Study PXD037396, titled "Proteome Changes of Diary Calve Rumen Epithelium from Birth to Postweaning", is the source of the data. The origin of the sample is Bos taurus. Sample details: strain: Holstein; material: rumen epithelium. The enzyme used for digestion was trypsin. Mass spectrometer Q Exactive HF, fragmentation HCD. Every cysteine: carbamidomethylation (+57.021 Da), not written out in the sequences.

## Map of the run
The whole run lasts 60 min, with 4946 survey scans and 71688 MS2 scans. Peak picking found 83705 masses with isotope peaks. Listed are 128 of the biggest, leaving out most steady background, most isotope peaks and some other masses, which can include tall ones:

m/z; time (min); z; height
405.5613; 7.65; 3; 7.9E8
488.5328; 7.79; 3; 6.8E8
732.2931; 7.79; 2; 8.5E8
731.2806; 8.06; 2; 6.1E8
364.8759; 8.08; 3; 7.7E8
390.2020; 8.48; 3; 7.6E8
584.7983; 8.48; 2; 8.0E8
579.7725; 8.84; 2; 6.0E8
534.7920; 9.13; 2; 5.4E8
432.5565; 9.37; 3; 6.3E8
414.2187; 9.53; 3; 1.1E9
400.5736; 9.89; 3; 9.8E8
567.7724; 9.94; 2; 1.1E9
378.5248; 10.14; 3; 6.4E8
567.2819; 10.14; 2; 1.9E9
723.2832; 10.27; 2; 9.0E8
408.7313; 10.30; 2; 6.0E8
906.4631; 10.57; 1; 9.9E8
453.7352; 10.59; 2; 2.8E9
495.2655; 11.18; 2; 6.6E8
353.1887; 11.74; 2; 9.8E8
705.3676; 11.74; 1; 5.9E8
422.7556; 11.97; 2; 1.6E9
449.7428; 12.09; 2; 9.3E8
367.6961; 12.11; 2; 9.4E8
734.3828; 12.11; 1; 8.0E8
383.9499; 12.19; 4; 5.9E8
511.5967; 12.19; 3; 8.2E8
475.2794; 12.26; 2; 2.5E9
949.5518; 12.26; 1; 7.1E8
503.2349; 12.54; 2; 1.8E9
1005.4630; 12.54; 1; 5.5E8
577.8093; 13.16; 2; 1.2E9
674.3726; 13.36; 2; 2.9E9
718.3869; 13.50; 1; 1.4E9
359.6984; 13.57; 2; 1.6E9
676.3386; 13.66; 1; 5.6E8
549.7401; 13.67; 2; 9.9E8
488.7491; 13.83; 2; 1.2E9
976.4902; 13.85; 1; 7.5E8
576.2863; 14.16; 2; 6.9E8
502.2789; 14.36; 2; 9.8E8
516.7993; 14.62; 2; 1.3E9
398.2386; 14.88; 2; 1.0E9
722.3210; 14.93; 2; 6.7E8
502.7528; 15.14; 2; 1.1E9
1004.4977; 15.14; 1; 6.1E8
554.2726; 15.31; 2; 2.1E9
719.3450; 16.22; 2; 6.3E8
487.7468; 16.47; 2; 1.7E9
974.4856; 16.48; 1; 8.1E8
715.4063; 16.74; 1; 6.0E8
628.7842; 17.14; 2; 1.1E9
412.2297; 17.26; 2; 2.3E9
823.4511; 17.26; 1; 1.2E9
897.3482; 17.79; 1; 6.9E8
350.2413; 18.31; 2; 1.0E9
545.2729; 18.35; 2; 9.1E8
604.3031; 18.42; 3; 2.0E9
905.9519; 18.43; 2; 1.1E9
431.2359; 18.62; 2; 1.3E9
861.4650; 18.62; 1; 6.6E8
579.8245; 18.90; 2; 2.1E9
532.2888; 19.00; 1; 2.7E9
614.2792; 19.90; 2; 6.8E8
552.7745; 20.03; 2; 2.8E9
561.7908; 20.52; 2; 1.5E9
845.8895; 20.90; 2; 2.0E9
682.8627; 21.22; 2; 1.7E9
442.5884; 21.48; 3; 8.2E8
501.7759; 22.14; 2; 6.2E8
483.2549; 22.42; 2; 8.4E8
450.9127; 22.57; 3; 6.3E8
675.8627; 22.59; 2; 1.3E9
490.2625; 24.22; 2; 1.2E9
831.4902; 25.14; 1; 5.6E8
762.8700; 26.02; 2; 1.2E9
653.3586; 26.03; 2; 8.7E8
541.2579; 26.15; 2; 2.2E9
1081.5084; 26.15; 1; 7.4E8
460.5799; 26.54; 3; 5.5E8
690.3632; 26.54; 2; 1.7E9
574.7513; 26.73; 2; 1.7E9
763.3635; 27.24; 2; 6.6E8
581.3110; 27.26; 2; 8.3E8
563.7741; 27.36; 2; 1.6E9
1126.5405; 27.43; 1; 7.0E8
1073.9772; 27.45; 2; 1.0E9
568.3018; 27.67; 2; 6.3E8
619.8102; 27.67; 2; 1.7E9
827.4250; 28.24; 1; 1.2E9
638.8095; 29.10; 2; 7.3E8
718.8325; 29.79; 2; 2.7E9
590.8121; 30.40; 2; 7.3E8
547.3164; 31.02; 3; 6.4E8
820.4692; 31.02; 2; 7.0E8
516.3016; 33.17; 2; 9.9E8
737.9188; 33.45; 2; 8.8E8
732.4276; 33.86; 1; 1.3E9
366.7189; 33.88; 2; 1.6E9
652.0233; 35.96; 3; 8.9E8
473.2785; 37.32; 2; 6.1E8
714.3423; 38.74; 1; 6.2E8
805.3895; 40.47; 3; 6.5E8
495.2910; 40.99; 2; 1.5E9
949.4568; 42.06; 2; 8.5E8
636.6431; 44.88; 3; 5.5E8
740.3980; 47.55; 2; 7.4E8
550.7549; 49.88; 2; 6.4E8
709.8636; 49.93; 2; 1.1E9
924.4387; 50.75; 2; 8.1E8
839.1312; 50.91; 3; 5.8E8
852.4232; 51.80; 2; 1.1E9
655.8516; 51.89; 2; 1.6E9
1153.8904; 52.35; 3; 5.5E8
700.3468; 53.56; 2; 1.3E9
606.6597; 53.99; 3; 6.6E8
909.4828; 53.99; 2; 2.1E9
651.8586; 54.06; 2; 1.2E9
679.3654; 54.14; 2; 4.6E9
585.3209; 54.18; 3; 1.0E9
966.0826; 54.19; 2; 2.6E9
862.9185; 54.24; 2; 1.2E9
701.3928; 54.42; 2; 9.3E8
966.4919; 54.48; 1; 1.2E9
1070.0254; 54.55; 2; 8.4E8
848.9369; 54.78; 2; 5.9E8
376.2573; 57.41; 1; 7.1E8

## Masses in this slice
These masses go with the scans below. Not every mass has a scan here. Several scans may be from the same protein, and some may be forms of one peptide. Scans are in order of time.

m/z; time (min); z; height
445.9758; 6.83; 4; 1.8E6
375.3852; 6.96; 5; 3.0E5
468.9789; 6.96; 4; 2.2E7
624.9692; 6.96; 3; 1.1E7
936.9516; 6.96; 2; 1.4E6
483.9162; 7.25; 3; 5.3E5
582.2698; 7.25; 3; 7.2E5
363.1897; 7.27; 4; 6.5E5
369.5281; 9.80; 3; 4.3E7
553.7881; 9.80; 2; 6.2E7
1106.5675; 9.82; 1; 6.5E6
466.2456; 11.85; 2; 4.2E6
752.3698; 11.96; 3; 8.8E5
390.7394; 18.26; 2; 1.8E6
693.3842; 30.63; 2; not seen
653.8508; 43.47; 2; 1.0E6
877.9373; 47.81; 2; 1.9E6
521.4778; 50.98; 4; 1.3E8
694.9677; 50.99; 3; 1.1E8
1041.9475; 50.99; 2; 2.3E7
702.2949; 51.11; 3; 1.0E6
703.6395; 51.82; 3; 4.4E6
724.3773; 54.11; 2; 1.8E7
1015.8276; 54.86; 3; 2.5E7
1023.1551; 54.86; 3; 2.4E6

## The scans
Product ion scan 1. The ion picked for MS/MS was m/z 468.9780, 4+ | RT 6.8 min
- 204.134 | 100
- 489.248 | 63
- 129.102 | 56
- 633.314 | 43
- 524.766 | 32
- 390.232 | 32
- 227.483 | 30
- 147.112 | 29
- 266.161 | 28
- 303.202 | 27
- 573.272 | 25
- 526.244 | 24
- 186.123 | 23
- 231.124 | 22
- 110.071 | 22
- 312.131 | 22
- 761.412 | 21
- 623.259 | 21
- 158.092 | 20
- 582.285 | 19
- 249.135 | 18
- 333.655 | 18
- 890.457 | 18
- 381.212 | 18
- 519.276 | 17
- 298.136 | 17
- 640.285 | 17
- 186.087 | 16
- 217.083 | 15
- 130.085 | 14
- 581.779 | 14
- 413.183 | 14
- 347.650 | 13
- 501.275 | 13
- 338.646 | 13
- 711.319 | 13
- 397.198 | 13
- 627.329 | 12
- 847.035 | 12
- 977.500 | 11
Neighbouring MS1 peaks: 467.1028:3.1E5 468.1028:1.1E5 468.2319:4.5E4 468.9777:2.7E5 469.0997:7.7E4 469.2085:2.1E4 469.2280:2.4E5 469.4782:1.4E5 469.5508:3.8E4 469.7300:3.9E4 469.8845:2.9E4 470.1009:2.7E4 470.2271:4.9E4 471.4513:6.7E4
Candidates, best first:
#1 KHMENANASEKNESVGK [0.99]
Source protein: LIM domain and actin binding 1 (LIMA1, A0A3Q1MSV9)
Labelled peaks:
- y1, 147.11
- y2, 204.13
- y3, 303.20
- y4, 390.23
- y5, 519.28
- y6, 633.31
- y7, 761.41
- y7^2, 381.21
- y8, 890.46
- y9, 977.50
- y9^2, 489.25
- y10^2, 524.77
- y11^2, 581.78
- b2, 266.16
- b3, 397.20
- b4, 526.24
- b5, 640.29
- b6, 711.32
- b7^2, 413.18
- y1-H2O, 129.10
- y1-NH3, 130.09
- y2-H2O, 186.12
- y5-H2O, 501.28
- y11-NH3^2, 573.27
- b2-NH3, 249.14
- b5-NH3, 623.26
- b5-NH3^2, 312.13
- b6-NH3^2, 347.65
- internal-NA-CO, 158.09
- internal-NA, 186.09
- internal-SE, 217.08
- immonium H, 110.07
- y11^2 M+1, 582.29

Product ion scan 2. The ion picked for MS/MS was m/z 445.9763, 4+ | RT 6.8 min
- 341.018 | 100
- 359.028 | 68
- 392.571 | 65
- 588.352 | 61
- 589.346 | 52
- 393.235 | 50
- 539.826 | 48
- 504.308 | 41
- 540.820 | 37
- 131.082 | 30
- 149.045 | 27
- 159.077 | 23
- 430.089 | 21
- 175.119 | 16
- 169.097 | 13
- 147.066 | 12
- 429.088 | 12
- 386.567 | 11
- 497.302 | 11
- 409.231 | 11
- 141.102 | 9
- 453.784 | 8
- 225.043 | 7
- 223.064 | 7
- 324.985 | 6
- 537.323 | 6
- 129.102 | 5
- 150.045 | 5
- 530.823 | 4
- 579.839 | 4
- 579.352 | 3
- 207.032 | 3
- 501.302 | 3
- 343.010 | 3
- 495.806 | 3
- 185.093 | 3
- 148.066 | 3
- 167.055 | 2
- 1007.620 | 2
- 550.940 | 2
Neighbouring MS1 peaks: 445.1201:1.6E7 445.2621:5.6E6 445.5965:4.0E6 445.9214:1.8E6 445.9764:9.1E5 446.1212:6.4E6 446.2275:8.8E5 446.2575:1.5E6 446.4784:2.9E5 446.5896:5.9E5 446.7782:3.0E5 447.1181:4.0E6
Candidates, best first:
#1 IKDSEHLKDHSTENK [0.60]
Source protein: LIM domain and actin binding 1 (LIMA1, A0A3Q1MSV9), if the peptide is right
Labelled peaks:
- y2^2, 131.08
- y1-H2O, 129.10

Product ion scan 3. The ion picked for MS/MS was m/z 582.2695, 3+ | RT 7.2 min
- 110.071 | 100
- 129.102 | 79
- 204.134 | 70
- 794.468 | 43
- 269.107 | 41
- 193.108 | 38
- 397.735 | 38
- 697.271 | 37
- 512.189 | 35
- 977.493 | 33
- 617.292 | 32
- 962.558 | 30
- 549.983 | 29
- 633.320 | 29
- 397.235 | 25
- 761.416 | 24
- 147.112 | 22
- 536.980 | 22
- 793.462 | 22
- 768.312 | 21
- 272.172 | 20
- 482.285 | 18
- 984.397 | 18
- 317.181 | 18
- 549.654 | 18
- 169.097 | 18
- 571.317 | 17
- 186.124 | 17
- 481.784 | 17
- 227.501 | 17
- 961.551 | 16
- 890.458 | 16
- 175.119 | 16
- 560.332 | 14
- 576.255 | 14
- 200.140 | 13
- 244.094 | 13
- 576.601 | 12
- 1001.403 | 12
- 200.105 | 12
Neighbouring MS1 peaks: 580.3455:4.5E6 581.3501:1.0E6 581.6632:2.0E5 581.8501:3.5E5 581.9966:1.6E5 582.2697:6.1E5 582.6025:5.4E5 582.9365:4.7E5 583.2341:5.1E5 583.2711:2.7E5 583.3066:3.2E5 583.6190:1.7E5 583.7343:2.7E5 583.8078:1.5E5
Relative to scan 1, the neutral mass is about 128.10 Da lighter. The peaks in common include scan 1's y1, y2, y6, y7, y8 and y9. Moved by the same mass: that scan's b3 to 269.11 (b2 here), b5 to 512.19 (b4 here).
Candidates, best first:
#1 HMENANASEKNESVGK [0.99]
Source protein: LIM domain and actin binding 1 (LIMA1, A0A3Q1MSV9)
Labelled peaks:
- y1, 147.11
- y2, 204.13
- y6, 633.32
- y7, 761.42
- y8, 890.46
- y9, 977.49
- b2, 269.11
- b4, 512.19
- b6, 697.27
- b7, 768.31
- y1-H2O, 129.10
- y2-H2O, 186.12
- internal-EN, 244.09
- immonium H, 110.07

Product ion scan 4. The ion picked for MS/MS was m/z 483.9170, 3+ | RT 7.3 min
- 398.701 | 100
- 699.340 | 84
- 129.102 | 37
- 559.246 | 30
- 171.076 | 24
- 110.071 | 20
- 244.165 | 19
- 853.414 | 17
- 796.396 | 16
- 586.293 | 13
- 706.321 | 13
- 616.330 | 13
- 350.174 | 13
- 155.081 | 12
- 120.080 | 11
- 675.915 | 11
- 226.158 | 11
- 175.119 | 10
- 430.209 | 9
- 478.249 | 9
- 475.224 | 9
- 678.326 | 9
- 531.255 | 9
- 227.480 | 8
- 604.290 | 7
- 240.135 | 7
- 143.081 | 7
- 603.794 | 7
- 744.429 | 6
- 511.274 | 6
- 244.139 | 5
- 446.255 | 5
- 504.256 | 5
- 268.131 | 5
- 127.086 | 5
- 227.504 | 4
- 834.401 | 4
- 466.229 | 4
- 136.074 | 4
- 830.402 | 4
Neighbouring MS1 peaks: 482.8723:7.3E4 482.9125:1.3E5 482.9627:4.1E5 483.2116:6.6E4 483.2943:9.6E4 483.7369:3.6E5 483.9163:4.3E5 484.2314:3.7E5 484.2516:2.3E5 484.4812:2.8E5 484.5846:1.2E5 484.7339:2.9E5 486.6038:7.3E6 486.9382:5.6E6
Candidates, best first:
#1 RSEGEFKDEKPK [0.99]
Source protein: UPF3B regulator of nonsense mediated mRNA decay (UPF3B, A0AAA9SYT0)
Labelled peaks:
- y2, 244.17
- y5, 616.33
- y6, 744.43
- y7^2, 446.26
- b2, 244.14
- b4, 430.21
- b5, 559.25
- b6, 706.32
- b7, 834.40
- b8^2, 475.22
- b10^2, 603.79
- y1-H2O, 129.10
- y2-H2O, 226.16
- a5, 531.26
- a6, 678.33
- prec-NH3^3, 478.25
- immonium F, 120.08
- b10^2 M+1, 604.29

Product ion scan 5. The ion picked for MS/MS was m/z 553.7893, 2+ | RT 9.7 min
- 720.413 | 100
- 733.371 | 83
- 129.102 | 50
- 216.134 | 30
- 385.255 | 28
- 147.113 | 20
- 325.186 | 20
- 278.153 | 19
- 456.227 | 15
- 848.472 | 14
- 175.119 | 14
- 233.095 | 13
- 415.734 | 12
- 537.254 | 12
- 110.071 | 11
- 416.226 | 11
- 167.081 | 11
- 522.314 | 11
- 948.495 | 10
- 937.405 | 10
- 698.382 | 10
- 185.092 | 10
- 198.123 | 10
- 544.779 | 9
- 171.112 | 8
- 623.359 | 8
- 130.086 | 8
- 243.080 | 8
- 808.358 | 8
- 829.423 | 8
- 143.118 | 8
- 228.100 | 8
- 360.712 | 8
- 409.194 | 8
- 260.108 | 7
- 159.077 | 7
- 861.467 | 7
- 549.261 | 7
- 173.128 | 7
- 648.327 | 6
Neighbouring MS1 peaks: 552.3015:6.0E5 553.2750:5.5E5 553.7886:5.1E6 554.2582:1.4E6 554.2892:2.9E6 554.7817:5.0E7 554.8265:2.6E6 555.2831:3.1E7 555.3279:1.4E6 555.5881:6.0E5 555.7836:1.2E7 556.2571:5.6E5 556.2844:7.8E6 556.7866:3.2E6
Candidates, best first:
#1 GTSKPVQMMK [0.99]
Source protein: Serpin domain-containing protein (LOC519132, A0AAA9SCI0)
Labelled peaks:
- y1, 147.11
- y2, 278.15
- y3, 409.19
- y4, 537.25
- y6, 733.37
- y7, 861.47
- y8, 948.50
- b2, 159.08
- b7, 698.38
- b8, 829.42
- y1-H2O, 129.10
- y1-NH3, 130.09
- b3-H2O, 228.10
- prec-H2O^2, 544.78
- internal-PVQ, 325.19
- internal-PVQM, 456.23

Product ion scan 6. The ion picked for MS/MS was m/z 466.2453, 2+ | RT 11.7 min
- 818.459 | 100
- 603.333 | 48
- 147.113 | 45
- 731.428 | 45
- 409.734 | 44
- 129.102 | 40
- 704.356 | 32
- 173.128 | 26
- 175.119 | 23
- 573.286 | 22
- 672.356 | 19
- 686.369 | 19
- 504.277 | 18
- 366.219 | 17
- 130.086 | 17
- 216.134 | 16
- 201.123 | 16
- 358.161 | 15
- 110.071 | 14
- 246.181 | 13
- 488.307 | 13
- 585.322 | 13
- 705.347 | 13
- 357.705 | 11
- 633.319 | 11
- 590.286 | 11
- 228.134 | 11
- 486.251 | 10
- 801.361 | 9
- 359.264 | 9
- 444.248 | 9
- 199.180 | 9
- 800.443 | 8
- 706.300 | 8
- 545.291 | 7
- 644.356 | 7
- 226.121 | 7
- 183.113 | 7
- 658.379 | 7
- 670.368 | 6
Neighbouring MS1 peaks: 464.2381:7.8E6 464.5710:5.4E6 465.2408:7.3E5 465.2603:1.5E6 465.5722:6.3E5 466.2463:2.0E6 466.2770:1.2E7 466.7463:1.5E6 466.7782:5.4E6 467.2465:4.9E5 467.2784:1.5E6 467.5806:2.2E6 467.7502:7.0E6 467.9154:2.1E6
Candidates, best first:
#1 INAETVER [0.90]
Source protein: Uridine 5'-monophosphate synthase (UMPS, P31754)
Labelled peaks:
- y1, 175.12
- y4, 504.28
- y5, 633.32
- y6, 704.36
- b2, 228.13
Probable co-eluting peptide: LSKDELVK [z=2] - y1 147.11, b2 201.12, y2 246.18, y3 359.26, b4 444.25, y4 488.31, b5 573.29, y5 603.33, b6 686.37, y6 731.43, y7 818.46

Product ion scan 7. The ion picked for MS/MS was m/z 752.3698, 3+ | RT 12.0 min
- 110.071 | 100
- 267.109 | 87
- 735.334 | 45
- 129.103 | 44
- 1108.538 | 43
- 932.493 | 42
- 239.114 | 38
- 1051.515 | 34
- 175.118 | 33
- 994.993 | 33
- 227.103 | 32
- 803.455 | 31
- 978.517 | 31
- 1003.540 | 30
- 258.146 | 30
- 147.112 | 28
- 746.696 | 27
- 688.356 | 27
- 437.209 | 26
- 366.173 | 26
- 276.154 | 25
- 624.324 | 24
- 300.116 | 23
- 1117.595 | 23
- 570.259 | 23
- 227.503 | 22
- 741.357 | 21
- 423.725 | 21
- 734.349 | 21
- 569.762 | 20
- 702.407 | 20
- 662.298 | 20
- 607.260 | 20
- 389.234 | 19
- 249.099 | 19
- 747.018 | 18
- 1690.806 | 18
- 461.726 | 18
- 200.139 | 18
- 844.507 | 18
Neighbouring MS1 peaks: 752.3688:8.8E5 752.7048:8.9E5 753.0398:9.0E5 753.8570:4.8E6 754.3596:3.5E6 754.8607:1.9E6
Candidates, best first:
#1 HEVAKPEMSENAETANKIEK [0.99]
Source protein: LIM domain and actin binding 1 (LIMA1, A0A3Q1MSV9)
Labelled peaks:
- y1, 147.11
- y2, 276.15
- y3, 389.23
- y6, 702.41
- y7, 803.46
- y8, 932.49
- y9, 1003.54
- y10, 1117.60
- y15, 1690.81
- y18^2, 994.99
- b2, 267.11
- b3, 366.17
- b4, 437.21
- b8^2, 461.73
- b10^2, 569.76
- b12^2, 662.30
- y1-H2O, 129.10
- y2-H2O, 258.15
- b2-H2O, 249.10
- a2, 239.11
- prec-NH3^3, 746.70
- internal-AK, 200.14
- immonium H, 110.07
- b10^2 M+1, 570.26

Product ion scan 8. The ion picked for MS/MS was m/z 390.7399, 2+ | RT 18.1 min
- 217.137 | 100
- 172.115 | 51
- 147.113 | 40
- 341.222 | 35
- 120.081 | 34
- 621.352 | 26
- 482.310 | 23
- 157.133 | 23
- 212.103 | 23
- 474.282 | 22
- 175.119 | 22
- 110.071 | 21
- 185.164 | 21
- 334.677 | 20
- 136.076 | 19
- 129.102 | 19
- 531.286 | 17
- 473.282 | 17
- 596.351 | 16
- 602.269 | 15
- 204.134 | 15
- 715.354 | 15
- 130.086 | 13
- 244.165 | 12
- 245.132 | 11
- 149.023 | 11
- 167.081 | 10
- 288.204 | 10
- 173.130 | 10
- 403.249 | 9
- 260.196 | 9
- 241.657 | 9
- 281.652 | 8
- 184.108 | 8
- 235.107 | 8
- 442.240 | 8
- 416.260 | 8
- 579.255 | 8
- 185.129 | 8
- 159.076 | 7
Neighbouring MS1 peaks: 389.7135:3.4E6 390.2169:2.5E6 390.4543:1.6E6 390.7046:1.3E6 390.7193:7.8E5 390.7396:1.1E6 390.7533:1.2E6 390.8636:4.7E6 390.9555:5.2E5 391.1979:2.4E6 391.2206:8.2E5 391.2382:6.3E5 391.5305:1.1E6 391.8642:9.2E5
Candidates, best first:
#1 ALNPPIR [0.85]
Source protein: LIM domain and actin binding 1 (LIMA1, A0A3Q1MSV9)
Labelled peaks:
- y1, 175.12
- y2, 288.20
- y4, 482.31
- y4^2, 241.66
- y5, 596.35
- b2, 185.13
- a2, 157.13

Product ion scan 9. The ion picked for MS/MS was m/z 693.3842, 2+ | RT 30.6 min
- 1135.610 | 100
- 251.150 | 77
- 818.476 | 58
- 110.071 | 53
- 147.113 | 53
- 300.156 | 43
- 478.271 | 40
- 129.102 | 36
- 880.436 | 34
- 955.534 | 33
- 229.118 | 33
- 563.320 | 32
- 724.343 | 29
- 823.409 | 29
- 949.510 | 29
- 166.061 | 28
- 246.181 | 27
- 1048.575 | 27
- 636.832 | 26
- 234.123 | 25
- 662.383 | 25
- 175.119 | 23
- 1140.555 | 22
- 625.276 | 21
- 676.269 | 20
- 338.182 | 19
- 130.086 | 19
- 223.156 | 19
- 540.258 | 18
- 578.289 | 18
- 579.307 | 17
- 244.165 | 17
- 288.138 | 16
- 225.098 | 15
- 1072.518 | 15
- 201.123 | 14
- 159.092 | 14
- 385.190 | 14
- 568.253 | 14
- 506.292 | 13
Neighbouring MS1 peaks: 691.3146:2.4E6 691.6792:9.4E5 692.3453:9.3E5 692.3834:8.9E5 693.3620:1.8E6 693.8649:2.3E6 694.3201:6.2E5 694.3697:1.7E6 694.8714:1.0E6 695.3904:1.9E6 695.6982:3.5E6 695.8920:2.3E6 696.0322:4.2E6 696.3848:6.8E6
Candidates, best first:
#1 LHSVCTLSTVLR [0.90]
Source protein: a variant or close relative of Uridine 5'-monophosphate synthase (UMPS, P31754)
Labelled peaks:
- y1, 175.12
- y8, 949.51
- y9, 1048.58
- y10, 1135.61
- y11^2, 636.83
- b2, 251.15
- b3, 338.18
- b8-H2O, 880.44
- a2, 223.16
- immonium H, 110.07

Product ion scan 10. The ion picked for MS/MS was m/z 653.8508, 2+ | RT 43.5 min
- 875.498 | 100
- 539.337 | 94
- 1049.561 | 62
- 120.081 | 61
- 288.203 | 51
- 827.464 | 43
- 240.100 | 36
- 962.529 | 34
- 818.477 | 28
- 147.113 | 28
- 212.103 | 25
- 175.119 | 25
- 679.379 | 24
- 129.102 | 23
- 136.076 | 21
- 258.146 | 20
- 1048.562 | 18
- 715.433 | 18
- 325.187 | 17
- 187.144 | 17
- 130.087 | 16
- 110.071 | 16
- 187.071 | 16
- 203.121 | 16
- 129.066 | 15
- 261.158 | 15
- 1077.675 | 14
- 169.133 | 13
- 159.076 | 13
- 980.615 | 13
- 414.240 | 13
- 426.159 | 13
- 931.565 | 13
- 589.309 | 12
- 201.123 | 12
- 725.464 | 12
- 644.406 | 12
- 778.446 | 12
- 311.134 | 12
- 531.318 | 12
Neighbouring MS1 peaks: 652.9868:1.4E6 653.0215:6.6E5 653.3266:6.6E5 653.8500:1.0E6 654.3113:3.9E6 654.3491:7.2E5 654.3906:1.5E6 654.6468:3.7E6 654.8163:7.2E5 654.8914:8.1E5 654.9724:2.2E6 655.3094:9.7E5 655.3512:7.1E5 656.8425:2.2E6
Candidates, best first:
#1 SGLSSPVYIDLR [0.99]
Source protein: Uridine 5'-monophosphate synthase (UMPS, P31754)
Labelled peaks:
- y1, 175.12
- y2, 288.20
- y5, 679.38
- y6, 778.45
- y7, 875.50
- y8, 962.53
- y9, 1049.56
- b3, 258.15
- immonium Y, 136.08

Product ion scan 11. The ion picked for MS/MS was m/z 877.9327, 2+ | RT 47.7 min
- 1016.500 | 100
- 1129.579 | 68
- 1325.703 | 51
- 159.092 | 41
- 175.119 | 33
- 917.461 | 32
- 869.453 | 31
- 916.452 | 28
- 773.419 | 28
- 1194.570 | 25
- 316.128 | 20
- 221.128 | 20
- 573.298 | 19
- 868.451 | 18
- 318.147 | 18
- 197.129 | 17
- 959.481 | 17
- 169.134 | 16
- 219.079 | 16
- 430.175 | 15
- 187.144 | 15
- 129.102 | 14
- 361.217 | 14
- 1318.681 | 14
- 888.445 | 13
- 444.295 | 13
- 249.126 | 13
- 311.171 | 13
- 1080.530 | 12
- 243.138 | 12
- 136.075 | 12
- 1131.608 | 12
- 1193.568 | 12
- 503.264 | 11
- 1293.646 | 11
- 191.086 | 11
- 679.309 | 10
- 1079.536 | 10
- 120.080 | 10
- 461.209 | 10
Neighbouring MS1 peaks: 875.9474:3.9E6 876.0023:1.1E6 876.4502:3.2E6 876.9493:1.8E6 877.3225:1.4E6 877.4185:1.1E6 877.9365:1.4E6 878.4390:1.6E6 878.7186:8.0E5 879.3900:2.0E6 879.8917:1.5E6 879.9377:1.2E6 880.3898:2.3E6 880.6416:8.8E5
Candidates, best first:
#1 WENPVLGADSLPDSVR [0.99]
Source protein: LIM domain and actin binding 1 (LIMA1, A0A3Q1MSV9)
Labelled peaks:
- y1, 175.12
- y3, 361.22
- y5, 573.30
- y7, 773.42
- y8, 888.45
- y9, 959.48
- y10, 1016.50
- y11, 1129.58
- y13, 1325.70
- b2, 316.13
- b3, 430.18
- internal-PV-CO, 169.13
- internal-PV, 197.13
- internal-NPV, 311.17
- immonium W, 159.09

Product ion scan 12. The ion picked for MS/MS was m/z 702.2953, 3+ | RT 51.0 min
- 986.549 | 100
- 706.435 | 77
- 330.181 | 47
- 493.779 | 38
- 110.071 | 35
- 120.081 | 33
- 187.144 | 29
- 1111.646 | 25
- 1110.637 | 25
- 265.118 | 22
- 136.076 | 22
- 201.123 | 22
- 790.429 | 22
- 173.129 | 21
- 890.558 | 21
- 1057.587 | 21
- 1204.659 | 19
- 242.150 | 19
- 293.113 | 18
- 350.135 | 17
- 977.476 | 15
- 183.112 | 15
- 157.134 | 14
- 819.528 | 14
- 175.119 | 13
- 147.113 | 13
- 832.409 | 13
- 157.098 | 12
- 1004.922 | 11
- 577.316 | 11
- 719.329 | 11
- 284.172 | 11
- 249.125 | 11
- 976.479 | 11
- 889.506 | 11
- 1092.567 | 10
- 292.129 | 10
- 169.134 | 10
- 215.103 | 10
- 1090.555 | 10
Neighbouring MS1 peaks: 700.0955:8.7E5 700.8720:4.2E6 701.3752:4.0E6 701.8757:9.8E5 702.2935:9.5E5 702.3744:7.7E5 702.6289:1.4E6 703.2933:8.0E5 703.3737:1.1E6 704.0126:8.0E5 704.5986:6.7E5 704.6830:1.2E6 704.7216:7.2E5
Candidates, best first: no reliable match

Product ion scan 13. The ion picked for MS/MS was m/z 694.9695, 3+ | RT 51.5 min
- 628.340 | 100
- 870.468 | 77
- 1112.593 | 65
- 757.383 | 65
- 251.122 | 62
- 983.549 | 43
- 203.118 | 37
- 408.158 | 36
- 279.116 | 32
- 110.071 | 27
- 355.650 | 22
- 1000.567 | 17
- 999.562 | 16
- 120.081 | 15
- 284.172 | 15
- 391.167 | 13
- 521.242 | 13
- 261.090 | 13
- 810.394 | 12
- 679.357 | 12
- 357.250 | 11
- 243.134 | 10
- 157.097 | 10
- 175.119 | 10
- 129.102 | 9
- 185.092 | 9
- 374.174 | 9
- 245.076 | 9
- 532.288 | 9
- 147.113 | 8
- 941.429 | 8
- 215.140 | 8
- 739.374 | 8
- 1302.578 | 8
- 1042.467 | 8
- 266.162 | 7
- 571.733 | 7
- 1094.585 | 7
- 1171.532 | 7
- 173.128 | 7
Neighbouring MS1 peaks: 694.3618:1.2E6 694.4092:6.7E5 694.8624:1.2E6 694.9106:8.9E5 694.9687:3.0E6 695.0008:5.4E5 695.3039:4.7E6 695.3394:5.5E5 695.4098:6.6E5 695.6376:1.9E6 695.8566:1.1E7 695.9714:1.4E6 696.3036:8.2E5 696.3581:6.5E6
Candidates, best first:
#1 PSQMEHAMETMMFTFHK [0.99]
Source protein: Protein S100-A10 (S100A10, P60902)
Labelled peaks:
- y1, 147.11
- y2, 284.17
- y4, 532.29
- y5, 679.36
- y6, 810.39
- y7, 941.43
- y8, 1042.47
- y9, 1171.53
- y10, 1302.58
- b2, 185.09
- b6^2, 355.65
- b7^2, 391.17
- b10^2, 571.73
- y1-H2O, 129.10
- y2-H2O, 266.16
- a2, 157.10
- immonium H, 110.07
- immonium F, 120.08
Probable co-eluting peptide: FMELLEPLNER [z=2] - y1 175.12, b2 279.12, b3 408.16, b4 521.24, y5 628.34, y6 757.38, y7 870.47, y8 983.55, y9 1112.59

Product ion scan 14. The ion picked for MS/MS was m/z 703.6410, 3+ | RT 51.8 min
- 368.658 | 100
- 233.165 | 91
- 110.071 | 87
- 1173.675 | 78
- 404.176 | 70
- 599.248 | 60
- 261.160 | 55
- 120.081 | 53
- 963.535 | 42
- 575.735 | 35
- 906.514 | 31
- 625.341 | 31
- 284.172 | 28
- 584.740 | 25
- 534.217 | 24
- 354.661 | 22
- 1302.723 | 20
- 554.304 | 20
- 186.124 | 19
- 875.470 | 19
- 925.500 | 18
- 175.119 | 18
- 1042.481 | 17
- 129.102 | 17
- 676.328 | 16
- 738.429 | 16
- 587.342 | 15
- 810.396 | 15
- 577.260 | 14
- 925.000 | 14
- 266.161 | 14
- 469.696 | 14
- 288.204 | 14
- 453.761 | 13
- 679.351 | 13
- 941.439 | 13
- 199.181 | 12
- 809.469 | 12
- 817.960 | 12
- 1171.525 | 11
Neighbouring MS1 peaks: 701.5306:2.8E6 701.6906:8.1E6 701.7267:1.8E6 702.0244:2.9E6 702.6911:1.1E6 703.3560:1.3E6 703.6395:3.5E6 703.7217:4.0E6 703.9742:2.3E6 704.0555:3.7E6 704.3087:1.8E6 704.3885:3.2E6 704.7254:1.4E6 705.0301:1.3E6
Against scan 13, this peptide measures about 26.01 Da heavier. The peaks in common include that scan's y2, y5, y6, y7, y8 and y9. Shifted by that mass, divided by the ion's charge: that scan's b6^2 to 368.66, b7^2 to 404.18, b10^2 to 584.74.
Candidates, best first:
#1 [Delta:H(2)C(2)]-PSQMEHAMETMMFTFHK [0.55]
Source protein: Protein S100-A10 (S100A10, P60902), if the peptide is right
Labelled peaks:
- y2, 284.17
- y5, 679.35
- y6, 810.40
- y7, 941.44
- y8, 1042.48
- y9, 1171.53
- b5, 599.25
- b6^2, 368.66
- b7^2, 404.18
- b8^2, 469.70
- b9^2, 534.22
- b10^2, 584.74
- y1-H2O, 129.10
- y2-H2O, 266.16
- y9-H2O^2, 577.26
- b10-H2O^2, 575.74
- immonium H, 110.07
- immonium F, 120.08

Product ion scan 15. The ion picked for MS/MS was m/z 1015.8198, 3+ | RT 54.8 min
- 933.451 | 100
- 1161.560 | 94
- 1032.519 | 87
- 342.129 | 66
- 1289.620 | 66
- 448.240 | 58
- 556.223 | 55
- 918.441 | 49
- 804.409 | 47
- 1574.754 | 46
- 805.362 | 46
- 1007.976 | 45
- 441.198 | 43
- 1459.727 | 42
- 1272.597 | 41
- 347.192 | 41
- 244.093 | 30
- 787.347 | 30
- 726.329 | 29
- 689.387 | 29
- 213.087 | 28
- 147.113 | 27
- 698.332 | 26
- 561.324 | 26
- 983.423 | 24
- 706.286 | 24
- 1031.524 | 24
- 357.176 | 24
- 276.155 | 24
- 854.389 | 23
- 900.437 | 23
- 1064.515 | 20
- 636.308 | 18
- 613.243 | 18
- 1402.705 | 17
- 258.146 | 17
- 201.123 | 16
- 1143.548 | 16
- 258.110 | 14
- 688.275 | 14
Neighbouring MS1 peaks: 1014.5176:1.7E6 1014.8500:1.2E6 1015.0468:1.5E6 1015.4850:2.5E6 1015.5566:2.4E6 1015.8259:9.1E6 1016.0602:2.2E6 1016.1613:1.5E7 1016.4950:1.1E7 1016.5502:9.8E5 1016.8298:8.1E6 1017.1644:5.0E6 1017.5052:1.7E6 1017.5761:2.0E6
Candidates, best first:
#1 GGELSMMVLLPDEVDGLQEVEDQLTAEK [0.99]
Source protein: Serpin domain-containing protein (LOC519132, A0AAA9SCI0)
Labelled peaks:
- y1, 147.11
- y2, 276.16
- y3, 347.19
- y4, 448.24
- y5, 561.32
- y6, 689.39
- y7, 804.41
- y8, 933.45
- y9, 1032.52
- y10, 1161.56
- y11, 1289.62
- y12, 1402.71
- y13, 1459.73
- y14, 1574.75
- y18^2, 1007.98
- y19^2, 1064.52
- b3, 244.09
- b4, 357.18
- b7, 706.29
- b8, 805.36
- b9, 918.44
- b10, 1031.52
- y2-H2O, 258.15
- y10-H2O, 1143.55
- y11-NH3, 1272.60
- y11-H2O^2, 636.31
- b7-H2O, 688.28
- b8-H2O, 787.35
- b9-H2O, 900.44
- internal-LS, 201.12
- internal-PD, 213.09
- internal-QE, 258.11
- internal-PDE, 342.13
- internal-PDEV, 441.20
- internal-PDEVD, 556.22
- internal-PDEVDG, 613.24

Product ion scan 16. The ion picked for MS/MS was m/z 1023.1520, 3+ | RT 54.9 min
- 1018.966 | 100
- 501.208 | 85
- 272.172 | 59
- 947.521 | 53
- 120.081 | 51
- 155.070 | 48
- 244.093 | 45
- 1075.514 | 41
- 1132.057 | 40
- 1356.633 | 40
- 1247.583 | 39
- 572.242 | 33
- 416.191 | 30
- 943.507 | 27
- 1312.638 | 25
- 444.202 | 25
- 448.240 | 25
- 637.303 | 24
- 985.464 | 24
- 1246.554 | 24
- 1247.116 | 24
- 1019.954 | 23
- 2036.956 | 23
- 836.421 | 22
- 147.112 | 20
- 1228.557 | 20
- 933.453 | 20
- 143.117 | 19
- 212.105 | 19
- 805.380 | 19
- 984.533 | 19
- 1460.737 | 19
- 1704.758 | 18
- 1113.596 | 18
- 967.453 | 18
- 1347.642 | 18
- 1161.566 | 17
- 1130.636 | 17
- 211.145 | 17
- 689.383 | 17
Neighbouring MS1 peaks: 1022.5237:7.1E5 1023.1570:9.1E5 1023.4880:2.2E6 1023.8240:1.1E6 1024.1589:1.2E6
Candidates, best first:
#1 GGELSMMVLLPDEVDGLQEVEDQLTAEK, carrying a sodium ion in place of a proton (+21.982 Da) at an undetermined site [0.40]
Source protein: Serpin domain-containing protein (LOC519132, A0AAA9SCI0), if the peptide is right
Labelled peaks:
- y1, 147.11
- y4, 448.24
- y6, 689.38
- y8, 933.45
- y10, 1161.57
- y18, 2036.96
- y18^2, 1018.97
- y19^2, 1075.51
- y20^2, 1132.06
- y22^2, 1247.12
- y23^2, 1312.64
- b3, 244.09
- b5, 444.20
- y24-NH3^2, 1347.64

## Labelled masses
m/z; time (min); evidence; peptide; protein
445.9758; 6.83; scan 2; IKDSEHLKDHSTENK (uncertain); LIMA1, if the peptide is right
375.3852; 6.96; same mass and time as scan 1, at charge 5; KHMENANASEKNESVGK; LIMA1
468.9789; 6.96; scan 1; KHMENANASEKNESVGK; LIMA1
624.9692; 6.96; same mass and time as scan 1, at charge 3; KHMENANASEKNESVGK; LIMA1
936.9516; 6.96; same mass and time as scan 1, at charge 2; KHMENANASEKNESVGK; LIMA1
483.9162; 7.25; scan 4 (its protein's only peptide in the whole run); RSEGEFKDEKPK; UPF3B (rests on one peptide)
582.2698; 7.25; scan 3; HMENANASEKNESVGK; LIMA1
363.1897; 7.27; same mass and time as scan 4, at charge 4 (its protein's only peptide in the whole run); RSEGEFKDEKPK; UPF3B (rests on one peptide)
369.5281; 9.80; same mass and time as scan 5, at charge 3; GTSKPVQMMK; Serpin domain-containing protein (A0AAA9SCI0)
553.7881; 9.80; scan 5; GTSKPVQMMK; Serpin domain-containing protein (A0AAA9SCI0)
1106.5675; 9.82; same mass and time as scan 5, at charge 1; GTSKPVQMMK; Serpin domain-containing protein (A0AAA9SCI0)
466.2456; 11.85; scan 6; INAETVER; UMPS
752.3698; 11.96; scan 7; HEVAKPEMSENAETANKIEK; LIMA1
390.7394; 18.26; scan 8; ALNPPIR; LIMA1
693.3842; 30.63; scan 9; LHSVCTLSTVLR; a variant or close relative of UMPS
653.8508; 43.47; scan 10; SGLSSPVYIDLR; UMPS
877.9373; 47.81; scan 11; WENPVLGADSLPDSVR; LIMA1
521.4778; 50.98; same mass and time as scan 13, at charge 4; PSQMEHAMETMMFTFHK; S100A10
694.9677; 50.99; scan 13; PSQMEHAMETMMFTFHK; S100A10
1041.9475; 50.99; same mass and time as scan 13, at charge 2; PSQMEHAMETMMFTFHK; S100A10
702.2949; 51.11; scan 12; no label; -
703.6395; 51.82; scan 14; [Delta:H(2)C(2)]-PSQMEHAMETMMFTFHK (uncertain); S100A10, if the peptide is right
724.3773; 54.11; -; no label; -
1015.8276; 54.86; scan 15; GGELSMMVLLPDEVDGLQEVEDQLTAEK; Serpin domain-containing protein (A0AAA9SCI0)
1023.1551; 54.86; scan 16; GGELSMMVLLPDEVDGLQEVEDQLTAEK, carrying a sodium ion in place of a proton (+21.982 Da) at an undetermined site (only a guess); Serpin domain-containing protein (A0AAA9SCI0), if the peptide is right

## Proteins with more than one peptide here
- Scans 1, 3, 7, 8 and 11: 5 peptides of LIM domain and actin binding 1 (LIMA1, A0A3Q1MSV9). These scans cover residues 76-91, 170-189, 659-665 and 686-702 of its 812 residues. Scan 2 may belong here too.
- Scans 5 and 15: 2 peptides of Serpin domain-containing protein (LOC519132, A0AAA9SCI0). These scans cover residues 204-213 and 237-264 of its 389 residues. Scan 16 may belong here too.
- Scans 6, 9 and 10: 3 peptides of Uridine 5'-monophosphate synthase (UMPS, P31754) or of its close relatives.